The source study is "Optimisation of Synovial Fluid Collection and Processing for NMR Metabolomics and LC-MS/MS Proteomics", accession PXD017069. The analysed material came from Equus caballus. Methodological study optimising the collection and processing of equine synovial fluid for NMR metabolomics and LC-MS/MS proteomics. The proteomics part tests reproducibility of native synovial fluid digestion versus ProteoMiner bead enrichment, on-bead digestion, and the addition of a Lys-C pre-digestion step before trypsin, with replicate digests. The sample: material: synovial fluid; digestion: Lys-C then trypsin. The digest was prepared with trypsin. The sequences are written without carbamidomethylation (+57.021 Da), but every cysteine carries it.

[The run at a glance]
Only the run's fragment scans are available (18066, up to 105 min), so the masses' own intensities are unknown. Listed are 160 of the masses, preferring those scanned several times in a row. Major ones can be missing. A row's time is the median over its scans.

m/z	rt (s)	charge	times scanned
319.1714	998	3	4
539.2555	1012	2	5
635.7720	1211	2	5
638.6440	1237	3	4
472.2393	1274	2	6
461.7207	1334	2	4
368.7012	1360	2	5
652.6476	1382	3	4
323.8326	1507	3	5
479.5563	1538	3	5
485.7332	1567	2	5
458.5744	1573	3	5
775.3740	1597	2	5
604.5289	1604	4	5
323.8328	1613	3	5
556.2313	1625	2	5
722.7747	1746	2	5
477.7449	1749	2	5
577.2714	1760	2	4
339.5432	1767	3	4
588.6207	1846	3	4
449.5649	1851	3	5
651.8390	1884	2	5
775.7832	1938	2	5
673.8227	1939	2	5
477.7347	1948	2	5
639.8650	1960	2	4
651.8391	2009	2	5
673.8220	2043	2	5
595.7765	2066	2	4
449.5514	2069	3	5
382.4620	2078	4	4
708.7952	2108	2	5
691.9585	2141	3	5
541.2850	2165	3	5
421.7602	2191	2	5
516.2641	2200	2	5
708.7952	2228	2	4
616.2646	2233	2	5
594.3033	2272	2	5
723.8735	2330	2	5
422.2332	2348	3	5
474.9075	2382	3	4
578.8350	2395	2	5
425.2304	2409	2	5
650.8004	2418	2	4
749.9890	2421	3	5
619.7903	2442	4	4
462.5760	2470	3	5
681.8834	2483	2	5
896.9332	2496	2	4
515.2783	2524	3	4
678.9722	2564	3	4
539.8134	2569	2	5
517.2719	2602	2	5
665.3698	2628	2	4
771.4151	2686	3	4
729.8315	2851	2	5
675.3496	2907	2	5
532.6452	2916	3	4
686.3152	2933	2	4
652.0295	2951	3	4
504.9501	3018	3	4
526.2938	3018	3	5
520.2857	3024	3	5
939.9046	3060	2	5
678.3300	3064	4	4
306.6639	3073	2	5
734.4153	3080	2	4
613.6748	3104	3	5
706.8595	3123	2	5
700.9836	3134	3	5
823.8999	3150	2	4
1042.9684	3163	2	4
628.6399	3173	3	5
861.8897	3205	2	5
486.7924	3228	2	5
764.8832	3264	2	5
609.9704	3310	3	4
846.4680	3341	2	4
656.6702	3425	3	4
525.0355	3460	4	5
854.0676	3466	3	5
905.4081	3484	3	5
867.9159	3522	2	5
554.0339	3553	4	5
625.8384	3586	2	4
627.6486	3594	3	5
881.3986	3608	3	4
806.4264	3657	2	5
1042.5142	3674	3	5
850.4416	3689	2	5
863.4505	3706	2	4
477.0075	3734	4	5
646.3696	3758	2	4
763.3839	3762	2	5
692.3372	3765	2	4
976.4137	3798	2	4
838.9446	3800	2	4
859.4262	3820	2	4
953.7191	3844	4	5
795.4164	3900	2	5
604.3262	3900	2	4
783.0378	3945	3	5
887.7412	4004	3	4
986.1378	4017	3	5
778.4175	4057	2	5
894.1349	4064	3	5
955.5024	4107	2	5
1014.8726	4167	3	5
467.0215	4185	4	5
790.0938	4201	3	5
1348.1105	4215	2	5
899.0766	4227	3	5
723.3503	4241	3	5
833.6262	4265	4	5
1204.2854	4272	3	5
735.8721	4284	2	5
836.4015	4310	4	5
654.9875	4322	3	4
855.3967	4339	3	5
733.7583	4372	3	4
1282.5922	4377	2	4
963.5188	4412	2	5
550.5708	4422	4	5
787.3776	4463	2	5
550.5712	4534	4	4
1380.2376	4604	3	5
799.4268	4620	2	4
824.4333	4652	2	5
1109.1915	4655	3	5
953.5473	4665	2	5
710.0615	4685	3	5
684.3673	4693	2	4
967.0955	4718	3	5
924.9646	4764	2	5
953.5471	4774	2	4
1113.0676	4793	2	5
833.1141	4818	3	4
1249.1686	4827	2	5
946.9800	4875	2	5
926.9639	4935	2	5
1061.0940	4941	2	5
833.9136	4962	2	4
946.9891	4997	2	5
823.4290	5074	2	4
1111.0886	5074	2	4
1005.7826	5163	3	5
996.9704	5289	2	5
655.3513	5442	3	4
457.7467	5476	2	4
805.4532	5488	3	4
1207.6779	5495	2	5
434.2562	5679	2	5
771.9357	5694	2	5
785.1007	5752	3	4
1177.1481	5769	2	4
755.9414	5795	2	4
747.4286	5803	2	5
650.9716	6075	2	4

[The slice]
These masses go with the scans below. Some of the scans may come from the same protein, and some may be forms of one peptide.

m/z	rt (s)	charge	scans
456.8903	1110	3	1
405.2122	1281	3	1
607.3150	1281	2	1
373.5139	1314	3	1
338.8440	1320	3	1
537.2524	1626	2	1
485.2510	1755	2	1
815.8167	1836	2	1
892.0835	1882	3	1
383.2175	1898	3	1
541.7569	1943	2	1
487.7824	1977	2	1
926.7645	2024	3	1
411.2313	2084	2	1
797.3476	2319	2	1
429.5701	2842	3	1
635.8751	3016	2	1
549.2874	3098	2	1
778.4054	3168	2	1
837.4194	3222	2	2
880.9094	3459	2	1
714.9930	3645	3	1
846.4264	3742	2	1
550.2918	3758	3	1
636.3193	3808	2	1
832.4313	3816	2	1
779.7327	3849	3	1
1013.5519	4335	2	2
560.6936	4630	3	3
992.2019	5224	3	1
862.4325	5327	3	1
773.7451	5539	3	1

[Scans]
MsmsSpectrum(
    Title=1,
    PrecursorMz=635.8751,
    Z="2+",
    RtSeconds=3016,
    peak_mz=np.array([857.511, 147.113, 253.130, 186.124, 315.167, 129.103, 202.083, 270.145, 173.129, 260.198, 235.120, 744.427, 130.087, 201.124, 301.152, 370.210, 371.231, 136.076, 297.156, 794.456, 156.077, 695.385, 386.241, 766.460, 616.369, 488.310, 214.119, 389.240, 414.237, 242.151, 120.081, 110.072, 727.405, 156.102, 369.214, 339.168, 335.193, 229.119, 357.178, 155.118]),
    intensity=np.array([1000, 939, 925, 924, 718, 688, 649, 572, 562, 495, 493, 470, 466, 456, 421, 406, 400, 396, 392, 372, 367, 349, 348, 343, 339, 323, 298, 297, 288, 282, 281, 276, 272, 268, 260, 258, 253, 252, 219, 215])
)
Possible peptides:
1. LSNVLQQVEIK - near certain, 99%
Marked peaks: y(1)-H2O 129.10, y(1)-NH3 130.09, y(1) 147.11, a(2) 173.13, NV-CO internal 186.12, b(2) 201.12, SN internal 202.08, NV internal 214.12, VE internal 229.12, LQ internal 242.15, y(2) 260.20, b(3)-H2O 297.16, SNV internal 301.15, b(3) 315.17, QVE-H2O internal 339.17, QVE internal 357.18, LQQ internal 370.21, y(3)-H2O 371.23, a(4) 386.24, y(3) 389.24, b(4) 414.24, y(4) 488.31, y(5) 616.37, y(6)-NH3 727.41, y(6) 744.43, y(7) 857.51

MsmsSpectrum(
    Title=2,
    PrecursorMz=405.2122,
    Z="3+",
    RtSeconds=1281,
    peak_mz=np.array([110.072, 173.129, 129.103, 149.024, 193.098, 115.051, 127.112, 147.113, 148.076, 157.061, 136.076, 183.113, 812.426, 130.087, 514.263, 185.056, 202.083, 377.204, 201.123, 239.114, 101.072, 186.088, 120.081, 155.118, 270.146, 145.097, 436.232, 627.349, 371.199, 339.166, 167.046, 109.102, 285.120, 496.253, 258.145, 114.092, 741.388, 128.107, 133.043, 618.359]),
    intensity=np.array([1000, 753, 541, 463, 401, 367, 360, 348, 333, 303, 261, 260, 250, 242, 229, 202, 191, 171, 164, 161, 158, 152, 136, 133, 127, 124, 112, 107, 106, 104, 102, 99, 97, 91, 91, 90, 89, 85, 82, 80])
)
Possible peptides:
1. SNTVANLHTEK - near certain, 99%
Marked peaks: Imm-H 110.07, y(1)-H2O 129.10, y(1)-NH3 130.09, y(1) 147.11, b(2)-NH3 185.06, b(2) 202.08, y(2)-H2O 258.15, b(3)-H2O 285.12, y(6)^2 371.20, y(3) 377.20, ANLH internal 436.23, y(4)-H2O 496.25, y(4) 514.26, y(5) 627.35, y(6) 741.39, y(7) 812.43

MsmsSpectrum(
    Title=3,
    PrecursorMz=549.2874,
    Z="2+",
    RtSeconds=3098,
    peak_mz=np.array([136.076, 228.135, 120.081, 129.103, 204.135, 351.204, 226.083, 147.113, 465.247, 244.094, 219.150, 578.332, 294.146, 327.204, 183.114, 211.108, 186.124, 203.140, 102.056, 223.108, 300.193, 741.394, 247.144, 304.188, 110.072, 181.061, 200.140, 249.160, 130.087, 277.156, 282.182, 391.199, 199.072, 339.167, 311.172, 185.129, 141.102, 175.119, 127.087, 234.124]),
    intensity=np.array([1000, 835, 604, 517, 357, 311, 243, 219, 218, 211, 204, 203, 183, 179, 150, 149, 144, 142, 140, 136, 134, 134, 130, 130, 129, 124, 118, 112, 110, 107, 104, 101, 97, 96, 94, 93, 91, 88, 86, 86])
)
Possible peptides:
1. ENLYLNFGK - near certain, 99%
Marked peaks: a(1) 102.06, Imm-F 120.08, y(1)-H2O 129.10, y(1)-NH3 130.09, Imm-Y 136.08, y(1) 147.11, y(2)-H2O 186.12, NL-CO internal 200.14, y(2) 204.14, b(2)-H2O 226.08, NL internal 228.14, b(2) 244.09, LY-CO internal 249.16, LY internal 277.16, b(3)-H2O 339.17, y(3) 351.20, NLY internal 391.20, y(4) 465.25, y(5) 578.33, y(6) 741.39

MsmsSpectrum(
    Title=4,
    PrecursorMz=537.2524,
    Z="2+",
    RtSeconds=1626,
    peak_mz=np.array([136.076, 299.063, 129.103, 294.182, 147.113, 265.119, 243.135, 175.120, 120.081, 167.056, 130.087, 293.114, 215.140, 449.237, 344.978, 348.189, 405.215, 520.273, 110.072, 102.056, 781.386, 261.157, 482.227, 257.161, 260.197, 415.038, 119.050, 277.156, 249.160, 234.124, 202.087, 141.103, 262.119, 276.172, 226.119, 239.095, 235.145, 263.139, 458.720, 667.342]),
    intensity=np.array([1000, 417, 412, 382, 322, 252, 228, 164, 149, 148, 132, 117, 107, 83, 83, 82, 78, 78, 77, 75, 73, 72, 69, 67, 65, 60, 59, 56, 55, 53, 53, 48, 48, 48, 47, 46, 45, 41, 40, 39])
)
Possible peptides:
1. YENFATSNK - near certain, 99%
Marked peaks: Imm-E 102.06, Imm-F 120.08, y(1)-H2O 129.10, y(1)-NH3 130.09, Imm-Y 136.08, y(1) 147.11, NF-CO internal 234.12, y(2) 261.16, NF internal 262.12, a(2) 265.12, b(2) 293.11, y(3) 348.19, y(4) 449.24, y(5) 520.27, y(6) 667.34, y(7) 781.39

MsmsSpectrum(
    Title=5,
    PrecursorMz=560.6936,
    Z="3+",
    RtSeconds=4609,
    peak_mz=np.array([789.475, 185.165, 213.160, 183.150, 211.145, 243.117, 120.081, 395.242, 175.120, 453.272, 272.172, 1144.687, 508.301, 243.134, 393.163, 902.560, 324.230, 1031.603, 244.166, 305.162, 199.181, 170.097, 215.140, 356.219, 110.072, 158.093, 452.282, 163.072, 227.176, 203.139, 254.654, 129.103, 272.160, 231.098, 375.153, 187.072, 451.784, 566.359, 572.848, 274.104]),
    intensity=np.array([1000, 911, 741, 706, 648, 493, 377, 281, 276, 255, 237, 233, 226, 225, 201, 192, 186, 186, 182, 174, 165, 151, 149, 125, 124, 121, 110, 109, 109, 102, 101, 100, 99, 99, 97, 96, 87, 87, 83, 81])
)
Possible peptides:
1. LVLPLLELPALHVPR - near certain, 99%
Marked peaks: Imm-H 110.07, y(1)-NH3 158.09, y(1) 175.12, LP-CO internal 183.15, a(2) 185.17, LL-CO internal 199.18, LP internal 211.15, b(2) 213.16, LE-CO internal 215.14, LL internal 227.18, LE internal 243.13, y(4)^2 254.65, y(2) 272.17, LPL internal 324.23, LLE internal 356.22, y(7)^2 395.24, y(8)^2 451.78, y(12)^3 452.28, PLLE internal 453.27, y(4) 508.30, PLLEL internal 566.36, y(10)^2 572.85, y(7) 789.48, y(8) 902.56, y(9) 1031.60, y(10) 1144.69

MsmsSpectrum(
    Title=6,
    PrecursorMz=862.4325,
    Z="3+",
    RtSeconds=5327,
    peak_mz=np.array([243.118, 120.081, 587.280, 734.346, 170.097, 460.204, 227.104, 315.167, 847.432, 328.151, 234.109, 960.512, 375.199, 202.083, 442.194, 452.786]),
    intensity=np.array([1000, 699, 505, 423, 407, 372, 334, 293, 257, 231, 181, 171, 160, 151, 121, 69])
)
Possible peptides:
1. NSLLGMEGANSIFSGFLLFPDREA - very likely, 90%
Marked peaks: Imm-F 120.08, b(2) 202.08, b(3) 315.17, y(3) 375.20, y(5) 587.28, y(6) 734.35, y(7) 847.43, y(8) 960.51

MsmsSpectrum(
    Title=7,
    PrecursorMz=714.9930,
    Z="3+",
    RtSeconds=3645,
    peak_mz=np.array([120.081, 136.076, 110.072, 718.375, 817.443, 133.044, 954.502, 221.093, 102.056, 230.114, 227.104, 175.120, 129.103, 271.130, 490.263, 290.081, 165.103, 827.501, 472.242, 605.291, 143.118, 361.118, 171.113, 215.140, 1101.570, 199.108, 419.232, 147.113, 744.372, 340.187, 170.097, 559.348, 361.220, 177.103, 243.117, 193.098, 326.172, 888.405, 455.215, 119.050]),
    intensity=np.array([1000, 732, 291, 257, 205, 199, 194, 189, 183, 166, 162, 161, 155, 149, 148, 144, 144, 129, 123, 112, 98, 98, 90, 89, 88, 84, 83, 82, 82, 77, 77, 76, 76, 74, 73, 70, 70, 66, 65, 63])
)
Possible peptides:
1. YGFCEAADQFHVLDEVSR - near certain, 99%
Marked peaks: Imm-E 102.06, Imm-H 110.07, Imm-F 120.08, Imm-C(cam) 133.04, Imm-Y 136.08, y(1) 175.12, a(2) 193.10, b(2) 221.09, CE internal 290.08, CEA internal 361.12, y(3) 361.22, y(4) 490.26, y(5) 605.29, y(6) 718.38, y(7) 817.44, y(15)^2 888.41, y(8) 954.50, y(9) 1101.57

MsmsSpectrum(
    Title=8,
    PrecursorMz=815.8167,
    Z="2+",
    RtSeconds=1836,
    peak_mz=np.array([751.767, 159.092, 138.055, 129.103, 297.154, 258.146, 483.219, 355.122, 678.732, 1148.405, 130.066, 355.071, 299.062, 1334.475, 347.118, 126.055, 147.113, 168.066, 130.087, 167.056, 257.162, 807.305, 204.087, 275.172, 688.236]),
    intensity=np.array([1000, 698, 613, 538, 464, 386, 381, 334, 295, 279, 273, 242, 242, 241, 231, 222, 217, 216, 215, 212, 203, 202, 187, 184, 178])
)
Possible peptides: none found

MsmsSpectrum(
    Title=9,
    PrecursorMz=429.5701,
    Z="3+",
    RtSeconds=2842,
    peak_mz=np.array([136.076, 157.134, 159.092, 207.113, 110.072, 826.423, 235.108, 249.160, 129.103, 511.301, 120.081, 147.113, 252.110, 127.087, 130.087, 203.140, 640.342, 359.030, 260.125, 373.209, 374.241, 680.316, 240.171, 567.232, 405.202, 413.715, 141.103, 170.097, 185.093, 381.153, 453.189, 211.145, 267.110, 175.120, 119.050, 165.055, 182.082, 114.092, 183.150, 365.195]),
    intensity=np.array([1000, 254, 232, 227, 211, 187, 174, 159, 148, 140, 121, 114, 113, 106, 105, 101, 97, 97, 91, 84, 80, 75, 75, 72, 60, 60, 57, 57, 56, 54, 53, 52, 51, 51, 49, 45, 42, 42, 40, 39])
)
Possible peptides:
1. IYAIWEHNIK - near certain, 99%
Marked peaks: Imm-H 110.07, y(1)-H2O 129.10, y(1)-NH3 130.09, Imm-Y 136.08, y(1) 147.11, Imm-W 159.09, YA-CO internal 207.11, YA internal 235.11, a(2) 249.16, HN internal 252.11, EH internal 267.11, HNI internal 365.20, y(3) 374.24, EHN internal 381.15, y(6)-NH3^2 405.20, y(6)^2 413.72, WEH internal 453.19, y(4) 511.30, WEHN internal 567.23, y(5) 640.34, y(6) 826.42

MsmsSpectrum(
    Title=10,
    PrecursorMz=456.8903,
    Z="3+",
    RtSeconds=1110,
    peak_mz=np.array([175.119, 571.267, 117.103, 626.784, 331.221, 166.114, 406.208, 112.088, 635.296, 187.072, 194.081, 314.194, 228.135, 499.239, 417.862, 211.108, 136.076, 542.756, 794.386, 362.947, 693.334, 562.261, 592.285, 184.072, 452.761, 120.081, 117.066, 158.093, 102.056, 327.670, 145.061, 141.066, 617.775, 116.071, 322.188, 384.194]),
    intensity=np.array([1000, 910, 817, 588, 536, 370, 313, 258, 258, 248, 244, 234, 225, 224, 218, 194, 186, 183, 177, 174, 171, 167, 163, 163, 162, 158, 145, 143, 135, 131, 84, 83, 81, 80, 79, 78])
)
Possible peptides:
1. VQGSGETTYDRR - near certain, 99%
Marked peaks: Imm-E 102.06, Imm-R-NH3 112.09, GS-CO internal 117.07, Imm-Y 136.08, GS internal 145.06, y(1)-NH3 158.09, y(2)^2 166.11, y(1) 175.12, GE internal 187.07, b(2)-NH3 211.11, b(2) 228.14, y(2)-NH3 314.19, y(2) 331.22, y(6)^2 406.21, y(8)^2 499.24, y(9)^2 542.76, y(10)-H2O^2 562.26, y(10)^2 571.27, y(4)-NH3 592.29, y(11)-NH3^2 626.78, y(11)^2 635.30, y(5)-NH3 693.33, y(6)-NH3 794.39

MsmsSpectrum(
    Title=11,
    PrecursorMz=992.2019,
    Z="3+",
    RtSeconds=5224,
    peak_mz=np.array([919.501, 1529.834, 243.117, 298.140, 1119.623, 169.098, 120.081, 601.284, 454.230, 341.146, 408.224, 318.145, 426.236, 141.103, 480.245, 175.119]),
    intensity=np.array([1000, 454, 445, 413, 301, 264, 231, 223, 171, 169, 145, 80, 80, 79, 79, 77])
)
Possible peptides:
1. EQTIEIPSITFSVPAEISIPSFGALTAR - toss-up, 60%
Marked peaks: Imm-F 120.08, PA-CO internal 141.10, PA internal 169.10, y(1) 175.12, PAE internal 298.14, b(3)-H2O 341.15, b(4)-H2O 454.23, b(5) 601.28, y(9) 919.50, y(11) 1119.62, y(15) 1529.83

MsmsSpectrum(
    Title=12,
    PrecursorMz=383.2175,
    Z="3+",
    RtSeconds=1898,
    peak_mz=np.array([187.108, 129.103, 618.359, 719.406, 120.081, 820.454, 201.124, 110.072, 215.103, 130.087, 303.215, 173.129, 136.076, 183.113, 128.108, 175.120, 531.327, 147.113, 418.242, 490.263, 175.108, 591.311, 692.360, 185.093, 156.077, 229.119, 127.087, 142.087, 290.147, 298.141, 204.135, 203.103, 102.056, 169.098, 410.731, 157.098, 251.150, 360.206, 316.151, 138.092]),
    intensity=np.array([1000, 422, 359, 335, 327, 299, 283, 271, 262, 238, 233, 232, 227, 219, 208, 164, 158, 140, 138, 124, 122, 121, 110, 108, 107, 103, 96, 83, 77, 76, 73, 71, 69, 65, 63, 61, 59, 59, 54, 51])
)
Possible peptides:
1. LDVTTSIDRK - near certain, 99%
Marked peaks: y(1)-H2O 129.10, y(1)-NH3 130.09, y(1) 147.11, a(2) 201.12, b(2) 229.12, DVT-H2O internal 298.14, y(2) 303.22, DVT internal 316.15, y(6)^2 360.21, y(7)^2 410.73, y(3) 418.24, y(4) 531.33, y(5) 618.36, y(6) 719.41, y(7) 820.45

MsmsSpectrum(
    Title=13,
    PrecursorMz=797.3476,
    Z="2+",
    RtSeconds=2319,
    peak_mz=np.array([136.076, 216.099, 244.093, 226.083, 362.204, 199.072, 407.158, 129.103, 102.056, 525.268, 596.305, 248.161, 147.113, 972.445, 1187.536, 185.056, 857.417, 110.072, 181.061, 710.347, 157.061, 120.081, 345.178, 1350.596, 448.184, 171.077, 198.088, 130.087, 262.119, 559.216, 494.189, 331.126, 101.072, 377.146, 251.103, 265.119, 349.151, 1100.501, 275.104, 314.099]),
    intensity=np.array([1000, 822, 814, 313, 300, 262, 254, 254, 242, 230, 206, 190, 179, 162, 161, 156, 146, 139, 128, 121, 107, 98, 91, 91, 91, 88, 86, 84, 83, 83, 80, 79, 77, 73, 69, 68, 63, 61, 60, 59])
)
Possible peptides:
1. NEYSQDFNAYNTK - near certain, 99%
Marked peaks: Imm-Q 101.07, Imm-E 102.06, Imm-F 120.08, y(1)-H2O 129.10, y(1)-NH3 130.09, Imm-Y 136.08, y(1) 147.11, a(2) 216.10, b(2)-H2O 226.08, b(2) 244.09, y(2) 248.16, YS internal 251.10, FN internal 262.12, SQD internal 331.13, y(3)-NH3 345.18, NAY internal 349.15, y(3) 362.20, DFN internal 377.15, b(3) 407.16, DFNA internal 448.18, b(4) 494.19, y(4) 525.27, y(5) 596.31, y(6) 710.35, y(7) 857.42, y(8) 972.45, y(9) 1100.50, y(10) 1187.54, y(11) 1350.60

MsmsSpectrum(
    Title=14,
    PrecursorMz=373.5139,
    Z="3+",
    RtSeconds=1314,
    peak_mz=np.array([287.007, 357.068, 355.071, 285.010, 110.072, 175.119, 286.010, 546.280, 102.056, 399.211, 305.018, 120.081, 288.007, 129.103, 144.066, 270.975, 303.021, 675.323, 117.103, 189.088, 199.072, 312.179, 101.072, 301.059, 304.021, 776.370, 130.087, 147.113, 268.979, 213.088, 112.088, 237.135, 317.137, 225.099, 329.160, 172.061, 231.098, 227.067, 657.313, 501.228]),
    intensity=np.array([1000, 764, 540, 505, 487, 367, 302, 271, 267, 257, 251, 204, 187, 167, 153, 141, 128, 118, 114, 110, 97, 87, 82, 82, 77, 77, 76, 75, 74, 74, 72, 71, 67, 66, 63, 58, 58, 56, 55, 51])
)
Possible peptides:
1. VQDTEFSHR - near certain, 99%
Marked peaks: Imm-Q 101.07, Imm-E 102.06, Imm-H 110.07, Imm-R-NH3 112.09, Imm-F 120.08, y(1) 175.12, y(2) 312.18, y(5)-H2O^2 329.16, y(3) 399.21, y(8)-H2O^2 501.23, y(4) 546.28, y(5)-H2O 657.31, y(5) 675.32, y(6) 776.37

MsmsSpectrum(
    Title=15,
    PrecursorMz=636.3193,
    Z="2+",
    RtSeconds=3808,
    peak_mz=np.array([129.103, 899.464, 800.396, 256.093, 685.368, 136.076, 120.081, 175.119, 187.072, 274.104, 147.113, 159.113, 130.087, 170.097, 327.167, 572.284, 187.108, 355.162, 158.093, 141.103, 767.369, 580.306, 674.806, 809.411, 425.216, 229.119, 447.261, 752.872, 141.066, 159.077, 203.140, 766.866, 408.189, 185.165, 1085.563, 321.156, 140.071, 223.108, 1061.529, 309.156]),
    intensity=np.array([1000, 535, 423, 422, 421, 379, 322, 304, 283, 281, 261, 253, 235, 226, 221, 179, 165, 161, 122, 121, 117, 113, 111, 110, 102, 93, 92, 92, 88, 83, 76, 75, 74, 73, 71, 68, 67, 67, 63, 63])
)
Possible peptides:
1. ADSVVDLFSYR - near certain, 99%
Marked peaks: Imm-F 120.08, Imm-Y 136.08, y(1)-NH3 158.09, a(2) 159.08, SV-CO internal 159.11, y(1) 175.12, b(2) 187.07, SV internal 187.11, DL internal 229.12, b(3)-H2O 256.09, b(3) 274.10, y(2)-NH3 321.16, b(4)-H2O 355.16, y(3)-NH3 408.19, y(3) 425.22, y(4) 572.28, y(5) 685.37, y(6) 800.40, y(7) 899.46, y(9) 1085.56

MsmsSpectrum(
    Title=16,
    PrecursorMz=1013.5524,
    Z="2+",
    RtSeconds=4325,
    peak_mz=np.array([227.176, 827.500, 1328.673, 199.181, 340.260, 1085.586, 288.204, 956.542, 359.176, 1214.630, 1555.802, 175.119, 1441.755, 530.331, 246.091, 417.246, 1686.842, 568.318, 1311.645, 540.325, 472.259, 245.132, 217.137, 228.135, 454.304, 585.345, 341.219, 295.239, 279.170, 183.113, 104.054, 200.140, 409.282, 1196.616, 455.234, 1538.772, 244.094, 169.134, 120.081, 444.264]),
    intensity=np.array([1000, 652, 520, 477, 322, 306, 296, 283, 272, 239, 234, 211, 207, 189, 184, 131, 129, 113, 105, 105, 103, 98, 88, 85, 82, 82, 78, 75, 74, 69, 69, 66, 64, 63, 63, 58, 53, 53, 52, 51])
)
Possible peptides:
1. ILLMNLNEEEPTVLELR - near certain, 99%
Marked peaks: Imm-M 104.05, y(1) 175.12, a(2) 199.18, NL-CO internal 200.14, LM-CO internal 217.14, b(2) 227.18, NL internal 228.14, NE internal 244.09, LM internal 245.13, MN internal 246.09, y(2) 288.20, b(3) 340.26, LMN internal 359.18, y(3) 417.25, LLMN internal 472.26, y(4) 530.33, b(5)-NH3 568.32, b(5) 585.35, y(7) 827.50, y(8) 956.54, y(9) 1085.59, y(10)-H2O 1196.62, y(10) 1214.63, y(11)-NH3 1311.65, y(11) 1328.67, y(12) 1441.76, y(13)-NH3 1538.77, y(13) 1555.80, y(14) 1686.84

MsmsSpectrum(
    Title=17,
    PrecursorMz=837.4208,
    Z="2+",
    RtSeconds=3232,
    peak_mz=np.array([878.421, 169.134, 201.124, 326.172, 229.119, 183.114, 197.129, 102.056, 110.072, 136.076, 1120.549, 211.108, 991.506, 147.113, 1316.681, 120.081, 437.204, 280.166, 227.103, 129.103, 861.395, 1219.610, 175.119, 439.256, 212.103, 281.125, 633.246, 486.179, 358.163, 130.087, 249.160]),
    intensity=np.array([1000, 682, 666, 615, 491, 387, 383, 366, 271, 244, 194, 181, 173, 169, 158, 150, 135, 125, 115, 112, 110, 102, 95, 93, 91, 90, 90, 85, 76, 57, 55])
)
Possible peptides:
1. EVEPVELPNCNFVK - near certain, 99%
Marked peaks: a(1) 102.06, Imm-F 120.08, y(1)-H2O 129.10, y(1)-NH3 130.09, y(1) 147.11, PV-CO internal 169.13, PV internal 197.13, a(2) 201.12, b(2)-H2O 211.11, PN internal 212.10, EP internal 227.10, b(2) 229.12, VEP internal 326.17, b(3) 358.16, b(4)-H2O 437.20, PVEL internal 439.26, PNCN internal 486.18, PNCNF internal 633.25, y(7)-NH3 861.40, y(7) 878.42, y(8) 991.51, y(9) 1120.55, y(10) 1219.61, y(11) 1316.68

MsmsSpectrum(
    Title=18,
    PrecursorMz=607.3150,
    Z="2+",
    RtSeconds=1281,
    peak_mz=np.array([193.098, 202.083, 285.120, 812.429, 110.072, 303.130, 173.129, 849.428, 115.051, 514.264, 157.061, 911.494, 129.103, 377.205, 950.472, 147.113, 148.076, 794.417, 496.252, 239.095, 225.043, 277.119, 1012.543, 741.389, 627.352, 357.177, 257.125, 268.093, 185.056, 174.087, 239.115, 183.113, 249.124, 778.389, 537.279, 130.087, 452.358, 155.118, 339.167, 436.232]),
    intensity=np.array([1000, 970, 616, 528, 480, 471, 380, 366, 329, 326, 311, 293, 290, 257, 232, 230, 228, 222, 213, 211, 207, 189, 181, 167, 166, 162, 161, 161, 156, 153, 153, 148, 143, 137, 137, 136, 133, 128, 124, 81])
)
Same neutral mass as scan 2, at another charge and at about the same time. The peaks in common include scan 2's b(2), y(1), y(3), y(4), y(5), y(6) and y(7).
Possible peptides:
1. SNTVANLHTEK - near certain, 99%
Marked peaks: Imm-H 110.07, y(1)-H2O 129.10, y(1)-NH3 130.09, y(1) 147.11, a(2) 174.09, b(2)-NH3 185.06, b(2) 202.08, HT internal 239.12, b(3)-H2O 285.12, b(3) 303.13, y(3) 377.21, ANLH internal 436.23, y(4)-H2O 496.25, y(4) 514.26, y(5) 627.35, y(6) 741.39, y(7)-H2O 794.42, y(7) 812.43, y(8) 911.49, y(9) 1012.54

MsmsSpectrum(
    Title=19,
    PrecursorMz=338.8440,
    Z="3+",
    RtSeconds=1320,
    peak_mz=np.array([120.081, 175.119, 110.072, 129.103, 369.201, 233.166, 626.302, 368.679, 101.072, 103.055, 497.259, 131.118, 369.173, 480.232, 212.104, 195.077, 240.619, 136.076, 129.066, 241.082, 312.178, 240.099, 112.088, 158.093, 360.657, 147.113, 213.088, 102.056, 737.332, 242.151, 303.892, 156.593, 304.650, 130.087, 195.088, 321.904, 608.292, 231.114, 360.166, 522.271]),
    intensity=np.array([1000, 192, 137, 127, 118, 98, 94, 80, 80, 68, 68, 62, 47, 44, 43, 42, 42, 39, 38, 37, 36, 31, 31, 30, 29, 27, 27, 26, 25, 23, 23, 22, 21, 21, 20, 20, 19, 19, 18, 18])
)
Possible peptides:
1. FLQEQGHR - near certain, 99%
Marked peaks: Imm-Q 101.07, Imm-E 102.06, Imm-H 110.07, Imm-R-NH3 112.09, Imm-F 120.08, y(2)^2 156.59, y(1)-NH3 158.09, y(1) 175.12, GH internal 195.09, a(2) 233.17, y(4)-NH3^2 240.62, LQ internal 242.15, y(5)-H2O^2 304.65, y(2) 312.18, y(6)-H2O^2 368.68, y(6)-NH3^2 369.17, y(3) 369.20, y(4)-NH3 480.23, y(4) 497.26, y(5)-H2O 608.29, y(5) 626.30, y(6)-NH3 737.33

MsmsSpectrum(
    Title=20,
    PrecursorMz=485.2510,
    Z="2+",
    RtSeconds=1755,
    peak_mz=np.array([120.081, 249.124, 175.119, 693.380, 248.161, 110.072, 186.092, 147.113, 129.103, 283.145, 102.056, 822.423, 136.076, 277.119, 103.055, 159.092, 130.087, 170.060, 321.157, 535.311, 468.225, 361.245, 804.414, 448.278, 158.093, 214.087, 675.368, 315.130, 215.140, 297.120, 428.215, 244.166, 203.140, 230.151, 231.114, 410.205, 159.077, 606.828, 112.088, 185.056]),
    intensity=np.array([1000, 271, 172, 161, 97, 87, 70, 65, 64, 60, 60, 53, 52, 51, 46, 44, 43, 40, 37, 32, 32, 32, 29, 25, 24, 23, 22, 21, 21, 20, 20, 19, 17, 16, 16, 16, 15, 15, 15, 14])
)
Possible peptides:
1. FEGTSSLTK - near certain, 99%
Marked peaks: Imm-E 102.06, Imm-F 120.08, y(1)-H2O 129.10, y(1)-NH3 130.09, y(1) 147.11, GT internal 159.08, LT internal 215.14, y(2)-H2O 230.15, y(2) 248.16, a(2) 249.12, b(2) 277.12, y(3) 361.25, y(4) 448.28, y(5) 535.31, y(7)-H2O 675.37, y(7) 693.38, y(8)-H2O 804.41, y(8) 822.42

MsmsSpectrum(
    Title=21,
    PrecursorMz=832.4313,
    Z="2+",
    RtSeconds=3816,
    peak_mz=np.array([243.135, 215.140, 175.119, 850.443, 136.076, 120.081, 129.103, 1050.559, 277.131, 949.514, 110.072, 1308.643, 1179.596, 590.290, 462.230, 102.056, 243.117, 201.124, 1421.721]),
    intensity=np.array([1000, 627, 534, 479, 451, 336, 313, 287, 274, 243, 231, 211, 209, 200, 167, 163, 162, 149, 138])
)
Possible peptides:
1. LELEETVFLQATDR - near certain, 99%
Marked peaks: Imm-E 102.06, Imm-F 120.08, y(1) 175.12, TV internal 201.12, a(2) 215.14, b(2) 243.14, y(4) 462.23, y(5) 590.29, y(7) 850.44, y(8) 949.51, y(9) 1050.56, y(10) 1179.60, y(11) 1308.64, y(12) 1421.72

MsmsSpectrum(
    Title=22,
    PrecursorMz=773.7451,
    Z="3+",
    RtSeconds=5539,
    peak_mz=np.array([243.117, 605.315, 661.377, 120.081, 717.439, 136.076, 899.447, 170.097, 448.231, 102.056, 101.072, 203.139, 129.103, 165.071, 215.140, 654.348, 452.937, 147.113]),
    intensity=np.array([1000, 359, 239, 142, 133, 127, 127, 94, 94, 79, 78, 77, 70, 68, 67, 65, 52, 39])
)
Possible peptides:
1. ITIFLDYLQEALSSASSGYIK - toss-up, 60%
Marked peaks: Imm-Q 101.07, Imm-E 102.06, Imm-F 120.08, y(1)-H2O 129.10, Imm-Y 136.08, y(1) 147.11, b(2) 215.14, y(6) 654.35, y(9) 899.45

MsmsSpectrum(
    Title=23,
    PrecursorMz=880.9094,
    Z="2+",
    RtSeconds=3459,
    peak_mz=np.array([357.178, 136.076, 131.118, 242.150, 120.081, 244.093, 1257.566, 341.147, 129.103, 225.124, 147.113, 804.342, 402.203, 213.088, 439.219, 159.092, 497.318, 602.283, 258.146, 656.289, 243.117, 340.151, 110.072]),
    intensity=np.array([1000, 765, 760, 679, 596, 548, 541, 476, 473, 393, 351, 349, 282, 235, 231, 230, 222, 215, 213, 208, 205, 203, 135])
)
Possible peptides:
1. LQDFPDQLSDYYEK - near certain, 99%
Marked peaks: Imm-F 120.08, y(1)-H2O 129.10, Imm-Y 136.08, y(1) 147.11, PD internal 213.09, b(2)-NH3 225.12, b(2) 242.15, QD internal 244.09, y(2)-H2O 258.15, b(3)-NH3 340.15, PDQ internal 341.15, b(3) 357.18, y(3) 439.22, y(4) 602.28, PDQLSD internal 656.29, y(6) 804.34, y(10) 1257.57

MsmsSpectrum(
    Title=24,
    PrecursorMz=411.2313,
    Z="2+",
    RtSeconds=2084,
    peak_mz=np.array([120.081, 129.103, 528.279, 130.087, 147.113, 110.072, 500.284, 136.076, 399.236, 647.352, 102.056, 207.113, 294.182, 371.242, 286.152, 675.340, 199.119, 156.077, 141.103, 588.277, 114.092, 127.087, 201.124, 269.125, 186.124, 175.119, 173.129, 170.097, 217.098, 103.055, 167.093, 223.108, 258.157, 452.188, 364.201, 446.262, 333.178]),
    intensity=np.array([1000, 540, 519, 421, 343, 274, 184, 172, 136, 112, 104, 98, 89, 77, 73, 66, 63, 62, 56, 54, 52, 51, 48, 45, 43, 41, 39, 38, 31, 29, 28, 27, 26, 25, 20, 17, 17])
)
Possible peptides:
1. KGNVEFK - very likely, 85%
Marked peaks: Imm-E 102.06, Imm-F 120.08, y(1)-H2O 129.10, y(1)-NH3 130.09, y(1) 147.11, b(2) 186.12, y(2) 294.18, a(4) 371.24, b(4) 399.24, a(5) 500.28, b(5) 528.28

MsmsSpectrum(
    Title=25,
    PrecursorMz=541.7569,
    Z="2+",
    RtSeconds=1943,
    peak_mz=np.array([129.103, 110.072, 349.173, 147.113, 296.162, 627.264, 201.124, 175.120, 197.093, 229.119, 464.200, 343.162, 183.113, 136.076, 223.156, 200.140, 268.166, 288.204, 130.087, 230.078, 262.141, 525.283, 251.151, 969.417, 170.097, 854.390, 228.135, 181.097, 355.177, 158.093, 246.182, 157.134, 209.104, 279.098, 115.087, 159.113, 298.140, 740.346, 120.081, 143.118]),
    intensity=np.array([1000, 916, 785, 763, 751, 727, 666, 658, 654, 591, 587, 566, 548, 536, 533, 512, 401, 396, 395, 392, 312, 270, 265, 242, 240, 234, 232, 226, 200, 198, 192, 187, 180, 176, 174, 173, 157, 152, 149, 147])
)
Possible peptides:
1. LDNIYDSDK - near certain, 99%
Marked peaks: y(1)-H2O 129.10, y(1)-NH3 130.09, Imm-Y 136.08, y(1) 147.11, a(2) 201.12, b(2) 229.12, y(2) 262.14, b(3) 343.16, y(3) 349.17, y(4) 464.20, y(5) 627.26, y(6) 740.35, y(7) 854.39, y(8) 969.42

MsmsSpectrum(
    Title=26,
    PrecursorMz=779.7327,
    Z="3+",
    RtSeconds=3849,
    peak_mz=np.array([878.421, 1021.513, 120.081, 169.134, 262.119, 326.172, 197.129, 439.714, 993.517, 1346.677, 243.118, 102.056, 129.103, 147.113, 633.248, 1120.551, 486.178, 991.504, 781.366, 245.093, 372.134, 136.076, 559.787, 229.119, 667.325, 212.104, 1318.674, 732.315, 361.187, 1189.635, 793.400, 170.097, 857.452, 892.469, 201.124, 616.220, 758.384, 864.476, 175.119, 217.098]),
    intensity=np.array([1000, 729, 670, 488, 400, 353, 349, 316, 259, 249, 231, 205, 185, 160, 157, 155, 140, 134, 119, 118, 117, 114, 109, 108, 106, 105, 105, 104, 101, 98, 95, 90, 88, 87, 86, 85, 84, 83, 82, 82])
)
Relative to scan 17, this peptide measures about 663.35 Da heavier. Recurring here: that scan's y(1), y(7), y(8) and y(9). Shifted by that mass: that scan's b(2) to 892.47 (b(7) here), b(3) to 1021.51 (b(8) here).
Possible peptides:
1. FNVFREVEPVELPNCNFVK - near certain, 99%
Marked peaks: Imm-E 102.06, Imm-F 120.08, y(1)-H2O 129.10, y(1) 147.11, y(3)^2 197.13, EV-CO internal 201.12, PN internal 212.10, EV internal 229.12, b(2)-NH3 245.09, b(2) 262.12, VEP internal 326.17, b(3) 361.19, PNC internal 372.13, y(7)^2 439.71, PNCN internal 486.18, b(9)^2 559.79, PNCNF internal 633.25, y(5) 667.33, PNCNFV internal 732.32, y(6) 781.37, b(6) 793.40, a(7) 864.48, y(7) 878.42, b(7) 892.47, y(8) 991.50, a(8) 993.52, b(8) 1021.51, y(9) 1120.55, a(11) 1318.67, b(11) 1346.68

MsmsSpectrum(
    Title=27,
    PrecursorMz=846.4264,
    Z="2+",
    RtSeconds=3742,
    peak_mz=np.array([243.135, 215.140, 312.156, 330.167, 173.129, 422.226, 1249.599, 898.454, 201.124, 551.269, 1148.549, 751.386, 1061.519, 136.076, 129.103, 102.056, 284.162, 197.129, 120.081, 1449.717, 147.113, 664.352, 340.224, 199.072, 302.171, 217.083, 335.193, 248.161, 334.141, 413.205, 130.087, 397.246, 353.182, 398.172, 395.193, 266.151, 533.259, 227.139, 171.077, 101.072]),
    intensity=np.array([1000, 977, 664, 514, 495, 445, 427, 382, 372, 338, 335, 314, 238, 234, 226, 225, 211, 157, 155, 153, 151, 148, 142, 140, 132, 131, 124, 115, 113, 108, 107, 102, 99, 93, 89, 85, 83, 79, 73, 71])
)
Possible peptides:
1. LESLTSYFSIESSTK - near certain, 99%
Marked peaks: Imm-E 102.06, Imm-F 120.08, y(1)-H2O 129.10, y(1)-NH3 130.09, Imm-Y 136.08, y(1) 147.11, SL-CO internal 173.13, ES-H2O internal 199.07, SL internal 201.12, a(2) 215.14, ES internal 217.08, b(2) 243.14, y(2) 248.16, a(3) 302.17, b(3)-H2O 312.16, b(3) 330.17, y(3) 335.19, SYF internal 398.17, y(4) 422.23, y(5)-H2O 533.26, y(5) 551.27, y(6) 664.35, y(7) 751.39, y(8) 898.45, y(9) 1061.52, y(10) 1148.55, y(11) 1249.60, y(13) 1449.72

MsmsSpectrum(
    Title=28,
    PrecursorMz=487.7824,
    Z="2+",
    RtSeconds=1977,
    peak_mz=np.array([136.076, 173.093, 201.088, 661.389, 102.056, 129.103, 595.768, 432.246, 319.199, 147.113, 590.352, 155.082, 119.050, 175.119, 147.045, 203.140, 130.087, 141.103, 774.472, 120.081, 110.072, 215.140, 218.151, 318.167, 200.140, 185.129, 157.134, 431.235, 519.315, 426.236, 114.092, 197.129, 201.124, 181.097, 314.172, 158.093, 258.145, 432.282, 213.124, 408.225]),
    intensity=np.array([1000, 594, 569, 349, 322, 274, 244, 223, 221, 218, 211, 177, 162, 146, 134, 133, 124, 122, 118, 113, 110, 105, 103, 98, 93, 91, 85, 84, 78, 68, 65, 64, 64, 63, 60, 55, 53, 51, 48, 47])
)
Possible peptides:
1. AEIAASITAK - near certain, 99%
Marked peaks: Imm-E 102.06, y(1)-H2O 129.10, y(1)-NH3 130.09, y(1) 147.11, a(2) 173.09, y(2)-H2O 200.14, b(2) 201.09, y(2)-NH3 201.12, y(2) 218.15, b(3) 314.17, y(3) 319.20, y(4) 432.28, y(5) 519.32, y(6) 590.35, y(7) 661.39, y(8) 774.47

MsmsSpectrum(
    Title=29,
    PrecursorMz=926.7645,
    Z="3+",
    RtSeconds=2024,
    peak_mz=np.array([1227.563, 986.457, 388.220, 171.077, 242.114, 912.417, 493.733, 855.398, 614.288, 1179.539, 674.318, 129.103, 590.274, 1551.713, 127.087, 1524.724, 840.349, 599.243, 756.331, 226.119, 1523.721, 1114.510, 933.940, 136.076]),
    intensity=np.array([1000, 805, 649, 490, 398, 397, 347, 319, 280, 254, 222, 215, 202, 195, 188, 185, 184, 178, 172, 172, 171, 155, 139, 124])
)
Possible peptides:
1. GGP[Oxidation]GERGEVGPP[Oxidation]GPAGFP[Oxidation]GAP[Oxidation]GQNGEP[Oxidation]GAK - long shot, 35%
Marked peaks: y(1)-H2O 129.10, GP[Oxidation] internal 171.08, GPA internal 226.12, P[Oxidation]GA internal 242.11, y(4) 388.22, y(10)^2 493.73, b(13)^2 590.27, P[Oxidation]GQNGE internal 599.24, y(13)^2 614.29, b(15)^2 674.32, b(8) 756.33, b(9) 855.40, b(10) 912.42, y(20)^2 933.94, y(10) 986.46, y(12) 1114.51, b(13) 1179.54, y(13) 1227.56, a(17) 1523.72, a(17) M+1 1524.72, b(17) 1551.71

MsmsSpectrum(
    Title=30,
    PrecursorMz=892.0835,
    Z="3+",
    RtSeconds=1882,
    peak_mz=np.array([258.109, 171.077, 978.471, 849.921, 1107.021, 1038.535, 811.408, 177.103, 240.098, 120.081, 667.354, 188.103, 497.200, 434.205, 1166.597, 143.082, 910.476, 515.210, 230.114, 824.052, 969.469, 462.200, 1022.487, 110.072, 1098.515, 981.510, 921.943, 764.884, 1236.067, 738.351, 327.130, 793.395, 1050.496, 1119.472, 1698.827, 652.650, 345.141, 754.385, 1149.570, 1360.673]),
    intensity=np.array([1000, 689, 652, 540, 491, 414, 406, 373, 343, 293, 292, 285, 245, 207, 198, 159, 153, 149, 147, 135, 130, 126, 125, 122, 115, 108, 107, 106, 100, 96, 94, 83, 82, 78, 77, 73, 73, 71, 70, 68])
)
Possible peptides:
1. GFP[Oxidation]GSP[Oxidation]GSP[Oxidation]GSP[Oxidation]GPAGHQGAVGSP[Oxidation]GPAGPR - toss-up, 60%
Marked peaks: Imm-H 110.07, Imm-F 120.08, P[Oxidation]G-CO internal 143.08, P[Oxidation]G internal 171.08, a(2) 177.10, P[Oxidation]GS-H2O internal 240.10, P[Oxidation]GS internal 258.11, SP[Oxidation]GS internal 345.14, a(5) 434.21, b(5) 462.20, P[Oxidation]GSP[Oxidation]GS internal 515.21, y(7) 667.35, y(8) 754.39, y(17)^2 764.88, y(18)^2 793.40, y(9) 811.41, y(28)^3 824.05, y(19)^2 849.92, y(10) 910.48, y(21)^2 921.94, y(22)-H2O^2 969.47, y(22)^2 978.47, y(11) 981.51, y(12) 1038.54, y(24)^2 1050.50, y(25)-NH3^2 1098.52, y(25)^2 1107.02, y(13)-NH3 1149.57, y(13) 1166.60, y(15) 1360.67, y(19) 1698.83

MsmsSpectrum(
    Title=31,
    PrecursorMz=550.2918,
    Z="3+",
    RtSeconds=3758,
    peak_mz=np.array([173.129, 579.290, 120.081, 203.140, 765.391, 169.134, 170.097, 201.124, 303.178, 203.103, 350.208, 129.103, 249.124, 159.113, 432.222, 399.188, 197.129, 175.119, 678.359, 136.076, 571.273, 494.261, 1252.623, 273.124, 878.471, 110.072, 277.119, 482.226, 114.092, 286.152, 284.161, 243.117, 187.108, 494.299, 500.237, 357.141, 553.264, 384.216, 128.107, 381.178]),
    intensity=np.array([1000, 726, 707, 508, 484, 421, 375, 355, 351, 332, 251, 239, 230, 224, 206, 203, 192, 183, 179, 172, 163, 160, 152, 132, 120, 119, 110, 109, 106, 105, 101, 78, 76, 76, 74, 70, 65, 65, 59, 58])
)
Possible peptides:
1. SLPVSDTALSVFEQR - near certain, 99%
Marked peaks: Imm-F 120.08, VS-CO internal 159.11, PV-CO internal 169.13, a(2) 173.13, y(1) 175.12, VS internal 187.11, PV internal 197.13, b(2) 201.12, FE-CO internal 249.12, FE internal 277.12, PVS internal 284.16, y(2)-NH3 286.15, y(2) 303.18, PVSD internal 399.19, y(3) 432.22, PVSDT internal 500.24, PVSDTA internal 571.27, y(4) 579.29, y(5) 678.36, y(6) 765.39, y(7) 878.47, y(11) 1252.62

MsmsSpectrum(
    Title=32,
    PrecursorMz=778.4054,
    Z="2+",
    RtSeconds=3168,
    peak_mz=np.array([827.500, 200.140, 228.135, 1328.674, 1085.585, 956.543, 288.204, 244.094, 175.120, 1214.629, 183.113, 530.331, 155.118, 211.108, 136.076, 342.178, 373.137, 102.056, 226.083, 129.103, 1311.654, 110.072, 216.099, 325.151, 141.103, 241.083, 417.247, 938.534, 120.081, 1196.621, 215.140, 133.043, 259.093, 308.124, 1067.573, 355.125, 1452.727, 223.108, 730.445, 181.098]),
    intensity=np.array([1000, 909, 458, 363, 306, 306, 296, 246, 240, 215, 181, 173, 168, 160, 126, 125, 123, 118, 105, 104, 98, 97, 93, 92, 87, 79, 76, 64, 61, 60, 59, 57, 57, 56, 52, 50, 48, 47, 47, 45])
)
Compared with scan 16, the neutral mass is about 470.29 Da lighter. The peaks in common include scan 16's y(2), y(3), y(4), y(7), y(8), y(9), y(10) and y(11).
Possible peptides:
1. NLNEEEPTVLELR - near certain, 99%
Marked peaks: Imm-E 102.06, y(1) 175.12, a(2) 200.14, b(2)-NH3 211.11, NE-CO internal 216.10, NE-H2O internal 226.08, b(2) 228.14, EE-H2O internal 241.08, NE internal 244.09, EE internal 259.09, y(2) 288.20, b(3)-NH3 325.15, b(3) 342.18, NEE-H2O internal 355.13, NEE internal 373.14, y(3) 417.25, y(4) 530.33, y(6) 730.45, y(7) 827.50, y(8)-H2O 938.53, y(8) 956.54, y(9)-H2O 1067.57, y(9) 1085.59, y(10)-H2O 1196.62, y(10) 1214.63, y(11)-NH3 1311.65, y(11) 1328.67

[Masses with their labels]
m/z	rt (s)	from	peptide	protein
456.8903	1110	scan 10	VQGSGETTYDRR	APOB
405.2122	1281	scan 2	SNTVANLHTEK	APOB
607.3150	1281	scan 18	SNTVANLHTEK	APOB
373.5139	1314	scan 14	VQDTEFSHR	APOB
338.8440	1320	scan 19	FLQEQGHR	a variant or close relative of C8G
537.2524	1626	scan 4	YENFATSNK	APOB
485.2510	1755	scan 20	FEGTSSLTK	APOB
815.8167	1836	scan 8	unknown	-
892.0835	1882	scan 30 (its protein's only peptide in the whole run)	GFP[Oxidation]GSP[Oxidation]GSP[Oxidation]GSP[Oxidation]GPAGHQGAVGSP[Oxidation]GPAGPR (uncertain)	COL3A1, if the peptide is right (rests on one peptide)
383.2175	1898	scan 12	LDVTTSIDRK	APOB
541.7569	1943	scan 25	LDNIYDSDK	APOB
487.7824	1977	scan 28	AEIAASITAK	APOB
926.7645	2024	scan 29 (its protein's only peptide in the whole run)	GGP[Oxidation]GERGEVGPP[Oxidation]GPAGFP[Oxidation]GAP[Oxidation]GQNGEP[Oxidation]GAK (only a guess)	COL3A1, if the peptide is right (rests on one peptide)
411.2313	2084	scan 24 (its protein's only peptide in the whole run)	KGNVEFK	GAPDHS (rests on one peptide)
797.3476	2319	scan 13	NEYSQDFNAYNTK	APOB
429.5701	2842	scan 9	IYAIWEHNIK	APOB
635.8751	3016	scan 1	LSNVLQQVEIK	APOB
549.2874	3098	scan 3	ENLYLNFGK	APOB
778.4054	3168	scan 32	NLNEEEPTVLELR	PON1
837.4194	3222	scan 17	EVEPVELPNCNFVK	PON1
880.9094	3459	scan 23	LQDFPDQLSDYYEK	APOB
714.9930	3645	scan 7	YGFCEAADQFHVLDEVSR	C8G
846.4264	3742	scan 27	LESLTSYFSIESSTK	APOB
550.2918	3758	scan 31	SLPVSDTALSVFEQR	C8G
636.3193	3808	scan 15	ADSVVDLFSYR	APOB
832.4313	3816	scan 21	LELEETVFLQATDR	C1QB
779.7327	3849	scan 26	FNVFREVEPVELPNCNFVK	PON1
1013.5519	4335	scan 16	ILLMNLNEEEPTVLELR	PON1
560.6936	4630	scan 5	LVLPLLELPALHVPR	APOB
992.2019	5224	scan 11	EQTIEIPSITFSVPAEISIPSFGALTAR (uncertain)	APOB, if the peptide is right
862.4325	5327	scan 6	NSLLGMEGANSIFSGFLLFPDREA	C1QB
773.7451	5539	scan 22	ITIFLDYLQEALSSASSGYIK (uncertain)	APOB, if the peptide is right

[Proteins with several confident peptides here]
- Scans 1, 2, 3, 4, 5, 9, 10, 12, 13, 14, 15, 18, 20, 23, 25, 27 and 28: 16 peptides of Apolipoprotein B (APOB, A0A3Q2HRX3). These scans cover residues 1388-1410, 1572-1580, 1764-1772, 1853-1861, 1984-1996, 2371-2381, 2782-2791, 2849-2859, 3288-3302, 3373-3381, 3475-3489, 3551-3560, 3682-3691, 4348-4356 and 4497-4510 of its 4562 residues. Scans 11 and 22 may belong here too.
- Scans 6 and 21: 2 peptides of Adiponectin A (C1QB, F7BUV8). These scans cover residues 215-252 of its 252 residues.
- Scans 7, 19 and 31: 3 peptides of TNF receptor associated factor 2 (C8G, F6Y0C1) or of its close relatives.
- Scans 16, 17, 26 and 32: 4 peptides of Paraoxonase (PON1, A0A9L0T0M3). These scans cover residues 28-46 and 85-101 of its 355 residues.